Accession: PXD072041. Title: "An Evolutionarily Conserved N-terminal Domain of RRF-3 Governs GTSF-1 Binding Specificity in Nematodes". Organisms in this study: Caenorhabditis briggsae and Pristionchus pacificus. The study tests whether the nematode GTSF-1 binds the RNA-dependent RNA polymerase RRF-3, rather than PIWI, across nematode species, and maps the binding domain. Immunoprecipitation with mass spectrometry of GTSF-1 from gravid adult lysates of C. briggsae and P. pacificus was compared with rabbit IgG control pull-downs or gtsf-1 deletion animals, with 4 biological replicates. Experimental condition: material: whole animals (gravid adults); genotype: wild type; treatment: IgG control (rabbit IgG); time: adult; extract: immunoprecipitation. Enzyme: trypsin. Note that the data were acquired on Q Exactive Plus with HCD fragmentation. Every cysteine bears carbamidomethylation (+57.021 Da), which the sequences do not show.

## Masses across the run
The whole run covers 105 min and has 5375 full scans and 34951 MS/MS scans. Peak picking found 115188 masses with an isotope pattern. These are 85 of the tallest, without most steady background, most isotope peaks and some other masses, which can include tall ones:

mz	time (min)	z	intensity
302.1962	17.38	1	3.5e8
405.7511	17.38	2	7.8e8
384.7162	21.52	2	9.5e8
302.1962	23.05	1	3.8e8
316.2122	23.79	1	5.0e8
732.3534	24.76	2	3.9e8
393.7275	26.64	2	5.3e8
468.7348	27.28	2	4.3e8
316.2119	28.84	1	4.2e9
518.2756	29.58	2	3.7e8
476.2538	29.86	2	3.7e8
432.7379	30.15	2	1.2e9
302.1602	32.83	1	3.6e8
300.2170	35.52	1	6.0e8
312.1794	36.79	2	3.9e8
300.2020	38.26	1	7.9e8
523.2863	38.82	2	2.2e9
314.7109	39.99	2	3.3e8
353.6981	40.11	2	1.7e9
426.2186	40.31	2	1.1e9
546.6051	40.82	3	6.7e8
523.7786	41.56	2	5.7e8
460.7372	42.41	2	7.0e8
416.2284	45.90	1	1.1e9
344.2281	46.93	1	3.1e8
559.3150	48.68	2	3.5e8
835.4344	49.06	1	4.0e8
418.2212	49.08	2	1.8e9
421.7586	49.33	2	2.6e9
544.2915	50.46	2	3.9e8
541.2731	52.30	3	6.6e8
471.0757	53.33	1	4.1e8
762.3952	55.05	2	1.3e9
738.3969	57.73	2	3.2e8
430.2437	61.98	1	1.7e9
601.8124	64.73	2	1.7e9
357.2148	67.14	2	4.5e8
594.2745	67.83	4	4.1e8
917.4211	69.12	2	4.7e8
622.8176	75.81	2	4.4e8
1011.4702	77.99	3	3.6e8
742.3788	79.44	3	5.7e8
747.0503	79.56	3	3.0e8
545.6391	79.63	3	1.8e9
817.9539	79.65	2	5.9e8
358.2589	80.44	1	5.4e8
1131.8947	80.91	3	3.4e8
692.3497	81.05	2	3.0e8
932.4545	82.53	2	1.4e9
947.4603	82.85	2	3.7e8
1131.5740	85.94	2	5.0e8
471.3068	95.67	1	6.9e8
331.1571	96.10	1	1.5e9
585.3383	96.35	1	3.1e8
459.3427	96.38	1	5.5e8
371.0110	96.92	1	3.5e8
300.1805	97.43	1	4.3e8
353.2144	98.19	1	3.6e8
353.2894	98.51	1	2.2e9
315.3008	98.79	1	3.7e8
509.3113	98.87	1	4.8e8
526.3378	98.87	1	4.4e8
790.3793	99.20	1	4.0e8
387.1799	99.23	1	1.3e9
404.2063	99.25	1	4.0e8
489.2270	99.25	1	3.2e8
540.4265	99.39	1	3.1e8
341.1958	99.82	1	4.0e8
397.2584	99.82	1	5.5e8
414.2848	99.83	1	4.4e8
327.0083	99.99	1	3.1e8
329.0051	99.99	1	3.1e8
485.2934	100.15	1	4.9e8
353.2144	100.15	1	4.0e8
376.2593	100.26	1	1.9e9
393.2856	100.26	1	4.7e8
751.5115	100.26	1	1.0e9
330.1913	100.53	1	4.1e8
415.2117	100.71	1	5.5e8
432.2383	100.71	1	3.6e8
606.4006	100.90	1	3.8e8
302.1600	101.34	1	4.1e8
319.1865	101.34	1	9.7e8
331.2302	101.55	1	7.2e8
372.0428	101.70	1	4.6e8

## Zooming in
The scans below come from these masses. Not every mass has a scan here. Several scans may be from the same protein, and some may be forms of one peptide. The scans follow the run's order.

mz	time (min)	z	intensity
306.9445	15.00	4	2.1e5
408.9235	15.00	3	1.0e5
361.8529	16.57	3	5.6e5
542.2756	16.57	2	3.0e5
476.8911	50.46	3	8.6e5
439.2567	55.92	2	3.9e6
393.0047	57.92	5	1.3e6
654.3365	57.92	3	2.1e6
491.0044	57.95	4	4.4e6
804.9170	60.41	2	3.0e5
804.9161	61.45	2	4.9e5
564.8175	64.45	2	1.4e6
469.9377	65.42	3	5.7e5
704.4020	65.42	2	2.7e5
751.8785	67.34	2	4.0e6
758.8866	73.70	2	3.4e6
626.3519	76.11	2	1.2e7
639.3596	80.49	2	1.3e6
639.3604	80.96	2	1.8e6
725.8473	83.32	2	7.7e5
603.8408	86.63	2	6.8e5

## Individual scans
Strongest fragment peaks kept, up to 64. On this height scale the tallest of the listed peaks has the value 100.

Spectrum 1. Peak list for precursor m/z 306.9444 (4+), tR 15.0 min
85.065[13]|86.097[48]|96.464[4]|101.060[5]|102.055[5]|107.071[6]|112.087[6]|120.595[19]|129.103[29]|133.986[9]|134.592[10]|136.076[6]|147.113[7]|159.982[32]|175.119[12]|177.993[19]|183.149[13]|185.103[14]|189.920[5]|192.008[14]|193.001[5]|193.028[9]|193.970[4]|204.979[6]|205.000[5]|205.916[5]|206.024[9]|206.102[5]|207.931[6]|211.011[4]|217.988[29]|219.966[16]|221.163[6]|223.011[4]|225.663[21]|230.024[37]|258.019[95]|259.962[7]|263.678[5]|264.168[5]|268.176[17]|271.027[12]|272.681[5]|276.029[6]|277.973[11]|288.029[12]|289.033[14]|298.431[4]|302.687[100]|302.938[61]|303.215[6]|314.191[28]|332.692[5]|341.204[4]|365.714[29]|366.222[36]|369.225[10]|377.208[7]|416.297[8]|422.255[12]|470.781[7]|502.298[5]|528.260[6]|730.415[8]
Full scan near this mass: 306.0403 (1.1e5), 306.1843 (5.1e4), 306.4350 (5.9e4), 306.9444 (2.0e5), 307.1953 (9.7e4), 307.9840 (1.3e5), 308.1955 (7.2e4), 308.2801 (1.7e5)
Hits:
* KRPIGEQLKR | 99%
From: MICOS complex subunit MIC60 (WBGene00099907, A0A8R1YAP5, Pristionchus pacificus)
Ion assignments:
86.097	imm(L/I)
102.055	imm(E)
112.087	imm(R-NH3)
134.592	b2-NH3^2
175.119	y1
264.168	y4-NH3^2
268.176	b2-NH3
272.681	y4^2
302.687	precursor-NH3^4
302.938	precursor-NH3^4 isotope
303.215	y2
314.191	y8^3
332.692	b6-NH3^2
341.204	b6^2
365.714	y6^2
366.222	y9^3
416.297	y3
422.255	y7^2
470.781	y8^2
730.415	y6

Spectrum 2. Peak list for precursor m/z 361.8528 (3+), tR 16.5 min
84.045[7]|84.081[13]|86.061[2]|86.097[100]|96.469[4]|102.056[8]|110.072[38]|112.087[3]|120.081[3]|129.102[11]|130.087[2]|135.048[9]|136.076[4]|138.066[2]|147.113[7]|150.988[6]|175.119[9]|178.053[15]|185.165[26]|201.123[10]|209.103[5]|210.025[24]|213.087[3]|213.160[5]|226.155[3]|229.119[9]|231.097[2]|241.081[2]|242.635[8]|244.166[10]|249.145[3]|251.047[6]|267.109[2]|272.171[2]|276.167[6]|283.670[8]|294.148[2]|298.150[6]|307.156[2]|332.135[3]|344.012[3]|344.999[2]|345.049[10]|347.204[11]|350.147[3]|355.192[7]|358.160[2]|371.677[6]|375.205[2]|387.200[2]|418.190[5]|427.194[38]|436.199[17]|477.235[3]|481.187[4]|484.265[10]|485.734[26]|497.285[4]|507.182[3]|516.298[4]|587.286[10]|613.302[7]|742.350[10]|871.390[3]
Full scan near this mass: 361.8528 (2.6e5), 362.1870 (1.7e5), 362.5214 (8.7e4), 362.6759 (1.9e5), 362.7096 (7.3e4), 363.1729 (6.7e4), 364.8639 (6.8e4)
Hits:
* IVEEEHATR | 99%
From: MICOS complex subunit MIC60 (WBGene00099907, A0A8R1YAP5, Pristionchus pacificus)
Ion assignments:
84.045	imm(E-H2O)
86.097	imm(L/I)
102.056	imm(E)
110.072	imm(H)
112.087	imm(R-NH3)
175.119	y1
185.165	a2
201.123	int VE-CO
209.103	int HA
213.160	b2
229.119	int VE
242.635	y4^2
267.109	int EH
276.167	y2
298.150	y5-H2O^2
307.156	y5^2
347.204	y3
358.160	int VEE
371.677	y6^2
427.194	y7-H2O^2
436.199	y7^2
484.265	y4
485.734	y8^2
613.302	y5
742.350	y6
871.390	y7

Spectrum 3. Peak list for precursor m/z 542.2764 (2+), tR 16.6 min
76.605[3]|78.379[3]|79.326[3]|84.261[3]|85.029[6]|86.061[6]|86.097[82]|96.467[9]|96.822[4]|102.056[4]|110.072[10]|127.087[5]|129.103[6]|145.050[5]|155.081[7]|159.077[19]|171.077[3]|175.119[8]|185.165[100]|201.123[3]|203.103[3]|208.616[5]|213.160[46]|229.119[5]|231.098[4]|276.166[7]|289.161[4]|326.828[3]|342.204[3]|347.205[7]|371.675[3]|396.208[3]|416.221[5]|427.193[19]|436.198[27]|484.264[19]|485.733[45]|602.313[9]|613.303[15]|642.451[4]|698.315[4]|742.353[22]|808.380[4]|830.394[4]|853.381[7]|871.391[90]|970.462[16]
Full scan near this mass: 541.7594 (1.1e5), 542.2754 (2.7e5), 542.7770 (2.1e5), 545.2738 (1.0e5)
The same neutral mass as scan 2, at another charge and at about the same time. Shared peaks include scan 2's y3, y4, y5, y6, y6^2, y7, y7^2 and y8^2.
Hits:
* IVEEEHATR | 99%
From: MICOS complex subunit MIC60 (WBGene00099907, A0A8R1YAP5, Pristionchus pacificus)
Ion assignments:
86.097	imm(L/I)
102.056	imm(E)
110.072	imm(H)
175.119	y1
185.165	a2
201.123	int VE-CO
213.160	b2
229.119	int VE
276.166	y2
342.204	b3
347.205	y3
371.675	y6^2
427.193	y7-H2O^2
436.198	y7^2
484.264	y4
485.733	y8^2
613.303	y5
742.353	y6
808.380	b7
853.381	y7-H2O
871.391	y7
970.462	y8

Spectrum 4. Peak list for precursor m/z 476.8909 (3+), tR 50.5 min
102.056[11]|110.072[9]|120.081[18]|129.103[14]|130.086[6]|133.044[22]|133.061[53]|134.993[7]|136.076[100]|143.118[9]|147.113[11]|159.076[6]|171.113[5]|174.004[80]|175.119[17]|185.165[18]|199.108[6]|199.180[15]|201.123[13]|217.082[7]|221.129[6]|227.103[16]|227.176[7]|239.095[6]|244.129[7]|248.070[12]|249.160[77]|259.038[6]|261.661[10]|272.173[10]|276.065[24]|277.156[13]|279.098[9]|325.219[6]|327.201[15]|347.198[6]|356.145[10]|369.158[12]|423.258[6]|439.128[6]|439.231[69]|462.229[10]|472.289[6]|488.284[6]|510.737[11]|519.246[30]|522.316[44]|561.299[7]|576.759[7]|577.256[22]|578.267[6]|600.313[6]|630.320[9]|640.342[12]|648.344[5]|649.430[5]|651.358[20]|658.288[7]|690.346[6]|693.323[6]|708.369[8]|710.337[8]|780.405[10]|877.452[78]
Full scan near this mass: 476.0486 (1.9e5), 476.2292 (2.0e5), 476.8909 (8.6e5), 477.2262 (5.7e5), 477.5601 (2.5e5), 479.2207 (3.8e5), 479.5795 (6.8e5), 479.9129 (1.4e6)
Hits:
* LYDCPEEPHLR | 99%
From: V-type proton ATPase subunit a (WBGene00205924, A0A2A6CYN2, Pristionchus pacificus)
Ion assignments:
102.056	imm(E)
110.072	imm(H)
133.044	imm(C(cam))
136.076	imm(Y)
175.119	y1
199.108	int PE-CO
227.103	int PE
248.070	int DC-CO
249.160	a2
261.661	y4^2
276.065	int DC
277.156	b2
279.098	int YD
356.145	int PEE
439.128	int YDC
439.231	y7^2
510.737	y8-NH3^2
519.246	y8^2
522.316	y4
576.759	y9^2
651.358	y5
658.288	y10^2
780.405	y6
877.452	y7

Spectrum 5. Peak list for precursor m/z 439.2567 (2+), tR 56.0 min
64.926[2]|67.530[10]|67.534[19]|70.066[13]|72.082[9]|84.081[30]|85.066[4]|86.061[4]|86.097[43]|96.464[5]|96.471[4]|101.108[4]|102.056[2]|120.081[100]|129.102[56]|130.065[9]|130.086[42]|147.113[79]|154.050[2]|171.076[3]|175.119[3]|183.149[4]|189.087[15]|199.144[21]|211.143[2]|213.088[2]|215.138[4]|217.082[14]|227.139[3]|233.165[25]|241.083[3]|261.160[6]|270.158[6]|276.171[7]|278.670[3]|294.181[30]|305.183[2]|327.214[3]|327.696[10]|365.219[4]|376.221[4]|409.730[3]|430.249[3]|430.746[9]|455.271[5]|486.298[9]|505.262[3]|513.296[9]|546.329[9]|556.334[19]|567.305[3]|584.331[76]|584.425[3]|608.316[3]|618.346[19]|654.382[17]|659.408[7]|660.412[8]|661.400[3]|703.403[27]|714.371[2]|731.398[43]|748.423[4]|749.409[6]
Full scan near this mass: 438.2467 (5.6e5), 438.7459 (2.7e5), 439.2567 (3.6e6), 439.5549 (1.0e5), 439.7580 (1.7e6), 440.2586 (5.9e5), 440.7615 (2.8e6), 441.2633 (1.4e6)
Hits:
* RIGWAFK | 98%
From: V-type proton ATPase subunit a (WBGene00205924, A0A2A6CYN2, Pristionchus pacificus)
Ion assignments:
84.081	imm(K-NH3)
86.097	imm(L/I)
101.108	imm(K)
120.081	imm(F)
129.102	y1-H2O
130.086	y1-NH3
147.113	y1
276.171	y2-H2O
294.181	y2
327.214	b3
365.219	y3
430.249	precursor-H2O^2
430.746	precursor-NH3^2
513.296	b4
556.334	a5
567.305	b5-NH3
584.331	b5
608.316	y5
703.403	a6
714.371	b6-NH3
731.398	b6

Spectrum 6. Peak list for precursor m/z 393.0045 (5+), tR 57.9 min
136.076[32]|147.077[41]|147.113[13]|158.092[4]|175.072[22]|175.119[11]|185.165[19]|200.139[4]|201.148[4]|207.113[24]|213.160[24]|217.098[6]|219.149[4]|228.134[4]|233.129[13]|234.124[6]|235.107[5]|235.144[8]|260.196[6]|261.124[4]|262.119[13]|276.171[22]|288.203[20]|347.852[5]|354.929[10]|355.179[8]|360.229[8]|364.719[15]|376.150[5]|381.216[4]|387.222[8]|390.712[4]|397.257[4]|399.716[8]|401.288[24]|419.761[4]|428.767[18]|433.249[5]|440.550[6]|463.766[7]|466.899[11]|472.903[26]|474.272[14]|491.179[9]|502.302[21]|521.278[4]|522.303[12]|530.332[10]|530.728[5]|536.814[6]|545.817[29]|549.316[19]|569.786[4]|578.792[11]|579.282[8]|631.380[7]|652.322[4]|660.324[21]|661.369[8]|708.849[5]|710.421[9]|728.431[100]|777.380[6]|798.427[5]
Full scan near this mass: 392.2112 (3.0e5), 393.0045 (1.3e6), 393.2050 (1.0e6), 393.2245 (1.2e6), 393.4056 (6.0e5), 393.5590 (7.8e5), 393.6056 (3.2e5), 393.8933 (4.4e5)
Hits:
* IVFNAPYDDKHTYHIK | 99%
From: V-type proton ATPase subunit a (WBGene00205924, A0A2A6CYN2, Pristionchus pacificus)
Ion assignments:
136.076	imm(Y)
147.113	y1
185.165	a2
213.160	b2
260.196	y2
347.852	y8^3
360.229	b3
376.150	int PYD
390.712	y6-H2O^2
397.257	y3
399.716	y6^2
440.550	y10^3
463.766	y7^2
472.903	y11^3
474.272	b4
491.179	int PYDD
521.278	y8^2
569.786	y9-H2O^2
578.792	y9^2
660.324	y10^2
661.369	y5
708.849	y11^2
798.427	y6
Looks chimeric with: SSFKPTEILR/3 at m/z 393.22, with b2 175.072, y1 175.119, y2 288.203, y3 401.288, y4 530.332, y5 631.380, y6 728.431, b7 777.380

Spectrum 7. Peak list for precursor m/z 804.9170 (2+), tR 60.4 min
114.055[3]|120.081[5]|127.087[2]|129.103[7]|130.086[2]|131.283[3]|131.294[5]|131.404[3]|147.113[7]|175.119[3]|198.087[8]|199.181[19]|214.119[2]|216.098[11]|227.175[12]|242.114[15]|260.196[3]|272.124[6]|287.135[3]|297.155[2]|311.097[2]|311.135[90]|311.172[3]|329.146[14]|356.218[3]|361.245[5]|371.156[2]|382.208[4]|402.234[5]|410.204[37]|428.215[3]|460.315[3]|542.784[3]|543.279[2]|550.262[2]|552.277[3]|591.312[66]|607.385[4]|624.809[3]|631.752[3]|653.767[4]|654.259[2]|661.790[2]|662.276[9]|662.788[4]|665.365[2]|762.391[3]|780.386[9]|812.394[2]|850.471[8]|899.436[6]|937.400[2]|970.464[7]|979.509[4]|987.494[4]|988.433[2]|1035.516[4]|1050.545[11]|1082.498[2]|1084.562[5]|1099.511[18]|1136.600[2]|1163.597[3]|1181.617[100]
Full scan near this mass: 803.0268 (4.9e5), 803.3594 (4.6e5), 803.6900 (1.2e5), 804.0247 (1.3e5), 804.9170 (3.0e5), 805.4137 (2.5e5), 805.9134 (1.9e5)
Hits:
* [Acetyl]-AQSVPPGDIATQPGTK | 99%
From: V-type proton ATPase subunit a (WBGene00205924, A0A2A6CYN2, Pristionchus pacificus)
Ion assignments:
114.055	b1
129.103	y1-H2O
130.086	y1-NH3
147.113	y1
198.087	int QS-H2O
214.119	a2
216.098	int QS
242.114	b2
311.135	b3-H2O
329.146	b3
402.234	y4
410.204	b4-H2O
428.215	b4
542.784	y11^2
591.312	y12^2
1084.562	y11
1163.597	y12-H2O
1181.617	y12

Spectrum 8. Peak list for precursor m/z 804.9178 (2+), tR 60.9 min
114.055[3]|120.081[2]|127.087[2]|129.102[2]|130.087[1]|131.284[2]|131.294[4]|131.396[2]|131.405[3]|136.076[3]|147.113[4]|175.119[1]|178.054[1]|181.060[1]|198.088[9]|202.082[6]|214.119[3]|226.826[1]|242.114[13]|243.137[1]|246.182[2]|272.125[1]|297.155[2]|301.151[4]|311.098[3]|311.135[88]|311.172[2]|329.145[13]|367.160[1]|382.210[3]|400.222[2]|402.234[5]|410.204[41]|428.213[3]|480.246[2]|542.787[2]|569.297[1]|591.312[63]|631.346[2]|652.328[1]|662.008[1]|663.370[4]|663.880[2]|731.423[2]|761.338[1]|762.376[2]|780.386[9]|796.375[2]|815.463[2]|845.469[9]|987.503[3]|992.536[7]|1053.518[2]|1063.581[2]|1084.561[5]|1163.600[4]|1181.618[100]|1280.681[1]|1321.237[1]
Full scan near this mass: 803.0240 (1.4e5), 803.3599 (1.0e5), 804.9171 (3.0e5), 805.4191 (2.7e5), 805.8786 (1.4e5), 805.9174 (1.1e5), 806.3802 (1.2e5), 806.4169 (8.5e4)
The same precursor as scan 7 and at about the same time. Shared peaks include scan 7's b3, b4, y1, y4, y11, y11^2, y12 and y12^2.
Hits:
* [Acetyl]-AQSVPPGDIATQPGTK | 99%
From: V-type proton ATPase subunit a (WBGene00205924, A0A2A6CYN2, Pristionchus pacificus)
Ion assignments:
114.055	b1
129.102	y1-H2O
130.087	y1-NH3
147.113	y1
214.119	a2
242.114	b2
301.151	a3
311.135	b3-H2O
329.145	b3
367.160	int PPGD
400.222	a4
402.234	y4
410.204	b4-H2O
428.213	b4
480.246	int PPGDI
542.787	y11^2
591.312	y12^2
631.346	y6
815.463	y8
987.503	y10
1084.561	y11
1163.600	y12-H2O
1181.618	y12
1280.681	y13

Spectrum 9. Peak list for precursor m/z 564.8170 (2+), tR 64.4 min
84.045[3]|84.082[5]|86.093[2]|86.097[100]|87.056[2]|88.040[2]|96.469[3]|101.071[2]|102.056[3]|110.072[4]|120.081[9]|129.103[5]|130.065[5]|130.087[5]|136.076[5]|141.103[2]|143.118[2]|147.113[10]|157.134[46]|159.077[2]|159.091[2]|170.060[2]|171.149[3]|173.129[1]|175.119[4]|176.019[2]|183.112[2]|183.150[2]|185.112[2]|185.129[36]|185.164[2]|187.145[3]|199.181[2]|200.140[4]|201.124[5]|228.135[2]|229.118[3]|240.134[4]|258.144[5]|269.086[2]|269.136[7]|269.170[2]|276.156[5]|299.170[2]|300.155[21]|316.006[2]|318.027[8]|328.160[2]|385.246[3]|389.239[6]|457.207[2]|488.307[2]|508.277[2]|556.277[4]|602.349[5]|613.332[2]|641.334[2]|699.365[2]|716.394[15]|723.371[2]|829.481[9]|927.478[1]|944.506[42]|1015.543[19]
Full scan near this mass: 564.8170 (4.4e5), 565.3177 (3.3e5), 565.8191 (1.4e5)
Hits:
* LADLNNVIEK | 99%
From: V-type proton ATPase subunit a (WBGene00205924, A0A2A6CYN2, Pristionchus pacificus)
Ion assignments:
84.045	imm(E-H2O)
84.082	imm(K-NH3)
86.097	imm(L/I)
87.056	imm(N)
88.040	imm(D)
102.056	imm(E)
129.103	y1-H2O
130.087	y1-NH3
147.113	y1
157.134	a2
185.129	b2
200.140	int LN-CO
201.124	int DL-CO
228.135	int LN
229.118	int DL
258.144	y2-H2O
276.156	y2
300.155	b3
328.160	int NNV
389.239	y3
457.207	int DLNN
488.307	y4
508.277	y9^2
602.349	y5
613.332	a6
641.334	b6
699.365	y6-NH3
716.394	y6
723.371	b7-NH3
829.481	y7
927.478	y8-NH3
944.506	y8
1015.543	y9

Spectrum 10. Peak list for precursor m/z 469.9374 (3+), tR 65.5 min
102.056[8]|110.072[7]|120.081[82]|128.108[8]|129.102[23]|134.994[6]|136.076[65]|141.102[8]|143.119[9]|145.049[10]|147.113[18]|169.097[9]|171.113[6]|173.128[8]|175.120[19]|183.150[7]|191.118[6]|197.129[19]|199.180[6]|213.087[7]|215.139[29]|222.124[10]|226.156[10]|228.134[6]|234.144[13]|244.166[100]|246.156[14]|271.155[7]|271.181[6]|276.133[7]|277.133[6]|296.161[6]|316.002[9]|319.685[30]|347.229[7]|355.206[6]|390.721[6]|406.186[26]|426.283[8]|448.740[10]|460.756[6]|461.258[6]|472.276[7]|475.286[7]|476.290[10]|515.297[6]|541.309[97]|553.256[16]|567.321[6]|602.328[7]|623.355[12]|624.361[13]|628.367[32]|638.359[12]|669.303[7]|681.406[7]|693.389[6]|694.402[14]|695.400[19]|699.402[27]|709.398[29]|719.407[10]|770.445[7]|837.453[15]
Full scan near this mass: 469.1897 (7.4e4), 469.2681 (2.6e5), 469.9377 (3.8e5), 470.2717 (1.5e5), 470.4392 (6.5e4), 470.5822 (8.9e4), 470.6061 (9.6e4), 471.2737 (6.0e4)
Hits:
* RLGVDPAAGVLDPK | 99%
From: V-type proton ATPase subunit a (WBGene00205924, A0A2A6CYN2, Pristionchus pacificus)
Ion assignments:
129.102	y1-H2O
147.113	y1
226.156	y2-H2O
228.134	int AGV
244.166	y2
271.155	b5^2
319.685	b6^2
355.206	b7^2
390.721	b8^2
426.283	b4
472.276	y4
541.309	b5
628.367	y6
638.359	b6
681.406	a7
699.402	y7
709.398	b7
770.445	y8
837.453	b9

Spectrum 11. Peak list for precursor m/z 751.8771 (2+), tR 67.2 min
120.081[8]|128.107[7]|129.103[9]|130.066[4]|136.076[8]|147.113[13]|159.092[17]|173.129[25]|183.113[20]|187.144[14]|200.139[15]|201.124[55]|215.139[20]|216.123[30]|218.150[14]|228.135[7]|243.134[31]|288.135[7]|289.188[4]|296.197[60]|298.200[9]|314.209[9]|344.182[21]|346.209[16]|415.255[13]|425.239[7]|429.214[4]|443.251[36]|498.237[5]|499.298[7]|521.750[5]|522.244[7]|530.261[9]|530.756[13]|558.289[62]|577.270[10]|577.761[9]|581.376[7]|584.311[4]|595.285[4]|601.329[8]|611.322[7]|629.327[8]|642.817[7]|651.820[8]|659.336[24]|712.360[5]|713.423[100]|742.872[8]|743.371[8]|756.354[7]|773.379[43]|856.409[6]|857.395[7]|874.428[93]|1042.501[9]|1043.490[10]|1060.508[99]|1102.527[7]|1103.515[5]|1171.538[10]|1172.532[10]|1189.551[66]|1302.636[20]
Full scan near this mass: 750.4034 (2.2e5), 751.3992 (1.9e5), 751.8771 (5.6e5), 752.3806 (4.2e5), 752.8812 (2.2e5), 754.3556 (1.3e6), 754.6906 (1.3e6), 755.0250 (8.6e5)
Hits:
* VTIEWTNTPDGAAK | 99%
From: V-type proton ATPase subunit a (WBGene00205924, A0A2A6CYN2, Pristionchus pacificus)
Ion assignments:
129.103	y1-H2O
147.113	y1
159.092	imm(W)
173.129	a2
183.113	b2-H2O
187.144	int TI-CO
200.139	y2-H2O
201.124	b2
215.139	int TI
218.150	y2
243.134	int IE
288.135	int WT
289.188	y3
296.197	b3-H2O
314.209	b3
344.182	int TIE
346.209	y4
415.255	a4
425.239	b4-H2O
429.214	int IEW
443.251	b4
521.750	y10-H2O^2
522.244	y10-NH3^2
530.261	int TIEW
530.756	y10^2
558.289	y6
595.285	y11^2
611.322	b5-H2O
629.327	b5
642.817	y12-H2O^2
651.820	y12^2
659.336	y7
742.872	precursor-H2O^2
743.371	precursor-NH3^2
756.354	y8-NH3
773.379	y8
857.395	y9-NH3
874.428	y9
1043.490	y10-NH3
1060.508	y10
1171.538	y11-H2O
1172.532	y11-NH3
1189.551	y11
1302.636	y12

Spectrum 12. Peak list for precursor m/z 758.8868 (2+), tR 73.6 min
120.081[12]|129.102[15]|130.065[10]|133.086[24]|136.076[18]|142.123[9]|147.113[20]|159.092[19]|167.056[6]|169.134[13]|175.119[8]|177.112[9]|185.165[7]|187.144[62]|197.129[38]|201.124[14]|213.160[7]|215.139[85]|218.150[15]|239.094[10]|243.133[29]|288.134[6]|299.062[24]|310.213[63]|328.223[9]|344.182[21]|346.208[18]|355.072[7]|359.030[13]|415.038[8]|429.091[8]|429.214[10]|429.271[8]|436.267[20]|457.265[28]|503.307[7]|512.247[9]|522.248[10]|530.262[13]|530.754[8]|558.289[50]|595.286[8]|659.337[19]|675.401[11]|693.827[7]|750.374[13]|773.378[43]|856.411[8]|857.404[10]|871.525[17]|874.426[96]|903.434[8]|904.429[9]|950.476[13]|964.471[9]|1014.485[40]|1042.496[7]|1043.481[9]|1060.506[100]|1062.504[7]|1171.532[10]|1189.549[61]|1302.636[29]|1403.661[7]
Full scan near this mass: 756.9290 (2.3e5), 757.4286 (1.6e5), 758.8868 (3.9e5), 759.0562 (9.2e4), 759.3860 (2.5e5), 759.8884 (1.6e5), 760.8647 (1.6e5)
Hits:
* ITIEWTNTPDGAAK | 99%
From: a variant or close relative of V-type proton ATPase subunit a (WBGene00205924, A0A2A6CYN2, Pristionchus pacificus)
Ion assignments:
129.102	y1-H2O
147.113	y1
159.092	imm(W)
187.144	a2
197.129	b2-H2O
201.124	y2-NH3
215.139	b2
218.150	y2
243.133	int IE
288.134	int WT
310.213	b3-H2O
328.223	b3
344.182	int TIE
346.208	y4
429.214	int IEW
429.271	a4
457.265	b4
522.248	y10-NH3^2
530.262	int TIEW
530.754	y10^2
558.289	y6
659.337	y7
693.827	y13-NH3^2
750.374	precursor-NH3^2
773.378	y8
856.411	y9-H2O
857.404	y9-NH3
874.426	y9
1042.496	y10-H2O
1043.481	y10-NH3
1060.506	y10
1171.532	y11-H2O
1189.549	y11
1302.636	y12

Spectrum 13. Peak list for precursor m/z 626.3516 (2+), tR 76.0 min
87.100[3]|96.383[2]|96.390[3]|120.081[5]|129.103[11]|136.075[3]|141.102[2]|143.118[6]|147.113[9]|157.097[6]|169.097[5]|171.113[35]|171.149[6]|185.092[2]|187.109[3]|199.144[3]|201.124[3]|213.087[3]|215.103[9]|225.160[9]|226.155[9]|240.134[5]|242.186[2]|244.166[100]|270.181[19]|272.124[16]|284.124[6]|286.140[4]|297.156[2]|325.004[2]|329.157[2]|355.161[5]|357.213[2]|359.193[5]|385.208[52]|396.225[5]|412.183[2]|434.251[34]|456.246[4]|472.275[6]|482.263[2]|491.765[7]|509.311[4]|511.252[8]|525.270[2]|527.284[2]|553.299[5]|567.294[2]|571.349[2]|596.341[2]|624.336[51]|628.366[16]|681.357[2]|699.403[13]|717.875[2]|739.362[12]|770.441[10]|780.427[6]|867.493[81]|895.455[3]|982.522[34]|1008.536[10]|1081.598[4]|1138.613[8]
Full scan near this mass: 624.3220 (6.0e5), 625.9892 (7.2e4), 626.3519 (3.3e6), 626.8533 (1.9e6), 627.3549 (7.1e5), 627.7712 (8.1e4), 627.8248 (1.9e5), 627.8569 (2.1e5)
Against scan 10, this peptide measures about 156.10 Da lighter. Recurring here: that scan's y1, y2, y4, y6, y7 and y8. Shifted by that mass: that scan's b4 to 270.181 (b3 here), b5 to 385.208 (b4 here), b6 to 482.263 (b5 here), b7 to 553.299 (b6 here), b9 to 681.357 (b8 here).
Hits:
* LGVDPAAGVLDPK | 99%
From: V-type proton ATPase subunit a (WBGene00205924, A0A2A6CYN2, Pristionchus pacificus)
Ion assignments:
129.103	y1-H2O
141.102	int PA-CO
143.118	a2
147.113	y1
157.097	int GV
169.097	int PA
171.113	b2
185.092	int DP-CO
187.109	int VD-CO
213.087	int DP
215.103	int VD
226.155	y2-H2O
240.134	int PAA
242.186	a3
244.166	y2
270.181	b3
272.124	int GVD
284.124	int DPA
297.156	int PAAG
355.161	int DPAA
357.213	a4
359.193	y3
385.208	b4
396.225	int PAAGV
434.251	y9^2
472.275	y4
482.263	b5
491.765	y10^2
509.311	int PAAGVL
553.299	b6
571.349	y5
596.341	a7
624.336	b7
628.366	y6
681.357	b8
699.403	y7
770.441	y8
780.427	b9
867.493	y9
982.522	y10
1008.536	b11
1081.598	y11
1138.613	y12

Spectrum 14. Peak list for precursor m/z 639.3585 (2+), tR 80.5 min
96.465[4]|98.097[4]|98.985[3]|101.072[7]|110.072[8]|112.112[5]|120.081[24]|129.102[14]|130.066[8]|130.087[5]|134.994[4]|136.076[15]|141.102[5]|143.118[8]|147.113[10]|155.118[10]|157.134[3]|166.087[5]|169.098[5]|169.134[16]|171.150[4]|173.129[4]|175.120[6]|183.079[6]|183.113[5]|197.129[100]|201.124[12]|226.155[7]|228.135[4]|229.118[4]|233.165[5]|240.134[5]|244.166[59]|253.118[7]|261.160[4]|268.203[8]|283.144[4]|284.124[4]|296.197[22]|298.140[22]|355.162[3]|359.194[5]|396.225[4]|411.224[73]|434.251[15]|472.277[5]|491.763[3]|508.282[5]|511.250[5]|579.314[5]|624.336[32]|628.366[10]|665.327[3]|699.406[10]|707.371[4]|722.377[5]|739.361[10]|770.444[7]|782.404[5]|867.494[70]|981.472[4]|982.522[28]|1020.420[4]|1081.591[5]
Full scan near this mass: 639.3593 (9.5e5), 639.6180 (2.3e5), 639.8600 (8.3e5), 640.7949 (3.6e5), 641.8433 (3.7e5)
Relative to scan 13, the neutral mass is about 26.01 Da heavier. The peaks in common include scan 13's y6, y7, y8, y9, y9^2, y10, y10^2 and y11. Moved by the same mass: that scan's b2 to 197.129, b3 to 296.197, b4 to 411.224, b5 to 508.282, b6 to 579.314.
Hits:
* [Delta:H(2)C(2)]-LGVDPAAGVLDPK | 90%
From: V-type proton ATPase subunit a (WBGene00205924, A0A2A6CYN2, Pristionchus pacificus)
Ion assignments:
112.112	a1
129.102	y1-H2O
130.087	y1-NH3
141.102	int PA-CO
147.113	y1
169.098	int PA
169.134	a2
197.129	b2
201.124	int LD-CO
226.155	y2-H2O
228.135	int AGV
229.118	int LD
240.134	int PAA
244.166	y2
268.203	a3
284.124	int DPA
296.197	b3
355.162	int DPAA
359.194	y3
396.225	int PAAGV
411.224	b4
434.251	y9^2
472.277	y4
491.763	y10^2
508.282	b5
579.314	b6
628.366	y6
699.406	y7
707.371	b8
770.444	y8
867.494	y9
982.522	y10
1081.591	y11

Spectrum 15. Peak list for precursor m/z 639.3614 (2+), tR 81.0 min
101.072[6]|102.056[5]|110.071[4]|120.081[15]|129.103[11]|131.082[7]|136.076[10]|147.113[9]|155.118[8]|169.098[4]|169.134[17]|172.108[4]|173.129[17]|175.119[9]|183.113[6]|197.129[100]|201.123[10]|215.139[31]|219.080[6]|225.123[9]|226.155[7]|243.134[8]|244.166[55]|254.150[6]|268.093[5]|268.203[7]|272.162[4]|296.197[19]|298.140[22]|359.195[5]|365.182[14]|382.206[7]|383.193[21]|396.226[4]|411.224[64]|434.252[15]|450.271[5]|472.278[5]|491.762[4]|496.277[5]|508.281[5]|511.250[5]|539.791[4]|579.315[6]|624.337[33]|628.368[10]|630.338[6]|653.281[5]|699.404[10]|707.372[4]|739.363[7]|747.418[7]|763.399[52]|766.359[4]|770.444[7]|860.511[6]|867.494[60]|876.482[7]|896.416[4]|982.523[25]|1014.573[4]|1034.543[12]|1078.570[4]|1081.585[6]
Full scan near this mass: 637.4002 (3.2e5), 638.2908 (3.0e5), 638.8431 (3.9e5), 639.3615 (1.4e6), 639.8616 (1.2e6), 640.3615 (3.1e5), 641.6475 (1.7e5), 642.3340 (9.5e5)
Same precursor as scan 14. Shared peaks include scan 14's y6, y7, y8, y9, y9^2, y10, y10^2 and y11.
Hits:
* [Delta:H(2)C(2)]-LGVDPAAGVLDPK | 90%
From: V-type proton ATPase subunit a (WBGene00205924, A0A2A6CYN2, Pristionchus pacificus)
Ion assignments:
129.103	y1-H2O
147.113	y1
169.098	int PA
169.134	a2
197.129	b2
226.155	y2-H2O
244.166	y2
268.203	a3
296.197	b3
359.195	y3
383.193	int VDPA
396.226	int PAAGV
411.224	b4
434.252	y9^2
472.278	y4
491.762	y10^2
508.281	b5
579.315	b6
628.368	y6
699.404	y7
707.372	b8
770.444	y8
867.494	y9
982.523	y10
1081.585	y11

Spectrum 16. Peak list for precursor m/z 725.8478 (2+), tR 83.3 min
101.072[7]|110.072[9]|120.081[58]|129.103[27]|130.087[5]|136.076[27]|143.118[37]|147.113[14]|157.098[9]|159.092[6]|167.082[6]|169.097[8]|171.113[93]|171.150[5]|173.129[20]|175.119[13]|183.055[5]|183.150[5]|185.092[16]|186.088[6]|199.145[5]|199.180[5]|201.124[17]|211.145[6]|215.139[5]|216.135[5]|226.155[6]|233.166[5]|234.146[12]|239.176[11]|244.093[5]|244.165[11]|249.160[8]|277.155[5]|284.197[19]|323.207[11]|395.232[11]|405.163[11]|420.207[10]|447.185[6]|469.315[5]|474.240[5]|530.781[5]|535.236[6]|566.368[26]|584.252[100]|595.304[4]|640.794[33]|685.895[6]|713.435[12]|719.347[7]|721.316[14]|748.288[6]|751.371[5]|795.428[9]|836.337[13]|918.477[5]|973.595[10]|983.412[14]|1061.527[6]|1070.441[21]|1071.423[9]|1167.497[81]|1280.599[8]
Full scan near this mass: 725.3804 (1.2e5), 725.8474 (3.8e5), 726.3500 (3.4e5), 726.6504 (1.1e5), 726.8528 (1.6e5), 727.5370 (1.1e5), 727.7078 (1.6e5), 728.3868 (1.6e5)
Hits:
* AVLPSFDWDGESK | 99%
From: MICOS complex subunit MIC60 (WBGene00099907, A0A8R1YAP5, Pristionchus pacificus)
Ion assignments:
120.081	imm(F)
129.103	y1-H2O
130.087	y1-NH3
143.118	a2
147.113	y1
157.098	int PS-CO
159.092	imm(W)
167.082	int PS-H2O
171.113	b2
183.150	int LP-CO
185.092	int PS
211.145	int LP
216.135	y2-H2O
234.146	y2
284.197	b3
420.207	y4
447.185	int PSFD
535.236	y5
584.252	y10^2
640.794	y11^2
721.316	y6
836.337	y7
983.412	y8
1070.441	y9
1167.497	y10

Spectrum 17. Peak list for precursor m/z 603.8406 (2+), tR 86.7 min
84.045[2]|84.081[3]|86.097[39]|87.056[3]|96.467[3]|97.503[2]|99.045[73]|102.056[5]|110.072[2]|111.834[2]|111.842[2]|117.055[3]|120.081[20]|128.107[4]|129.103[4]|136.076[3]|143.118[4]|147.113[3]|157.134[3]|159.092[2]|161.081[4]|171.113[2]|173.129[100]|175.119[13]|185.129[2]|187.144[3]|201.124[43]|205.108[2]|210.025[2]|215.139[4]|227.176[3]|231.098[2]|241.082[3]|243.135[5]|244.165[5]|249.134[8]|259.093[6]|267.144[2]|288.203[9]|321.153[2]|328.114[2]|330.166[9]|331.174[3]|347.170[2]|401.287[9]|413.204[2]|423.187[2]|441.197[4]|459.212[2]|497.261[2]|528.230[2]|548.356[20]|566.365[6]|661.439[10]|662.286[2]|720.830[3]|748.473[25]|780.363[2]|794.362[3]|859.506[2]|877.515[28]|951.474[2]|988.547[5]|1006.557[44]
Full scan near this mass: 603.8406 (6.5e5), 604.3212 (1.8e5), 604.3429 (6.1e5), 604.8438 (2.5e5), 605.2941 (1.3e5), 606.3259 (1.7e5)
Hits:
* SLEESLFLIR | 99%
From: MICOS complex subunit MIC60 (WBGene00099907, A0A8R1YAP5, Pristionchus pacificus)
Ion assignments:
84.045	imm(E-H2O)
86.097	imm(L/I)
102.056	imm(E)
120.081	imm(F)
173.129	a2
175.119	y1
201.124	b2
215.139	int LE-CO
227.176	int LI
231.098	int EE-CO
241.082	int EE-H2O
243.135	int LE
259.093	int EE
288.203	y2
330.166	b3
401.287	y3
441.197	b4-H2O
459.212	b4
528.230	b5-H2O
548.356	y4
661.439	y5
748.473	y6
859.506	y7-H2O
877.515	y7
988.547	y8-H2O
1006.557	y8

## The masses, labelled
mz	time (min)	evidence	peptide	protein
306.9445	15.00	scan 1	KRPIGEQLKR	MICOS complex subunit MIC60 (A0A8R1YAP5)
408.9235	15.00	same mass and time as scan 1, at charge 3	KRPIGEQLKR	MICOS complex subunit MIC60 (A0A8R1YAP5)
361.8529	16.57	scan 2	IVEEEHATR	MICOS complex subunit MIC60 (A0A8R1YAP5)
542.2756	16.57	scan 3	IVEEEHATR	MICOS complex subunit MIC60 (A0A8R1YAP5)
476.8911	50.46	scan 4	LYDCPEEPHLR	V-type proton ATPase subunit a (A0A2A6CYN2)
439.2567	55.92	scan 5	RIGWAFK	V-type proton ATPase subunit a (A0A2A6CYN2)
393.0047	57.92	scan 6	IVFNAPYDDKHTYHIK	V-type proton ATPase subunit a (A0A2A6CYN2)
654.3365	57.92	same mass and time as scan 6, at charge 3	IVFNAPYDDKHTYHIK	V-type proton ATPase subunit a (A0A2A6CYN2)
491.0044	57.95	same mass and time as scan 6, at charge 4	IVFNAPYDDKHTYHIK	V-type proton ATPase subunit a (A0A2A6CYN2)
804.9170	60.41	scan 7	[Acetyl]-AQSVPPGDIATQPGTK	V-type proton ATPase subunit a (A0A2A6CYN2)
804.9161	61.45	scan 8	[Acetyl]-AQSVPPGDIATQPGTK	V-type proton ATPase subunit a (A0A2A6CYN2)
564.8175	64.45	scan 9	LADLNNVIEK	V-type proton ATPase subunit a (A0A2A6CYN2)
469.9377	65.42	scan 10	RLGVDPAAGVLDPK	V-type proton ATPase subunit a (A0A2A6CYN2)
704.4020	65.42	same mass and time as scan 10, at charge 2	RLGVDPAAGVLDPK	V-type proton ATPase subunit a (A0A2A6CYN2)
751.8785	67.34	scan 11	VTIEWTNTPDGAAK	V-type proton ATPase subunit a (A0A2A6CYN2)
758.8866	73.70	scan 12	ITIEWTNTPDGAAK	a variant or close relative of V-type proton ATPase subunit a (A0A2A6CYN2)
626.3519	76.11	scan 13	LGVDPAAGVLDPK	V-type proton ATPase subunit a (A0A2A6CYN2)
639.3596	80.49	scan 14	[Delta:H(2)C(2)]-LGVDPAAGVLDPK	V-type proton ATPase subunit a (A0A2A6CYN2)
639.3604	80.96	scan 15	[Delta:H(2)C(2)]-LGVDPAAGVLDPK	V-type proton ATPase subunit a (A0A2A6CYN2)
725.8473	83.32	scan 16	AVLPSFDWDGESK	MICOS complex subunit MIC60 (A0A8R1YAP5)
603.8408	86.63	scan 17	SLEESLFLIR	MICOS complex subunit MIC60 (A0A8R1YAP5)

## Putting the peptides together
- Scans 1, 2, 3, 16 and 17: 4 peptides of MICOS complex subunit MIC60 (WBGene00099907, A0A8R1YAP5, Pristionchus pacificus). These scans cover residues 512-524, 594-602, 692-701 and 832-841 of its 1020 residues.
- Scans 4, 5, 6, 7, 8, 9, 10, 11, 12, 13, 14 and 15: 9 peptides of V-type proton ATPase subunit a (WBGene00205924, A0A2A6CYN2, Pristionchus pacificus) or of its close relatives.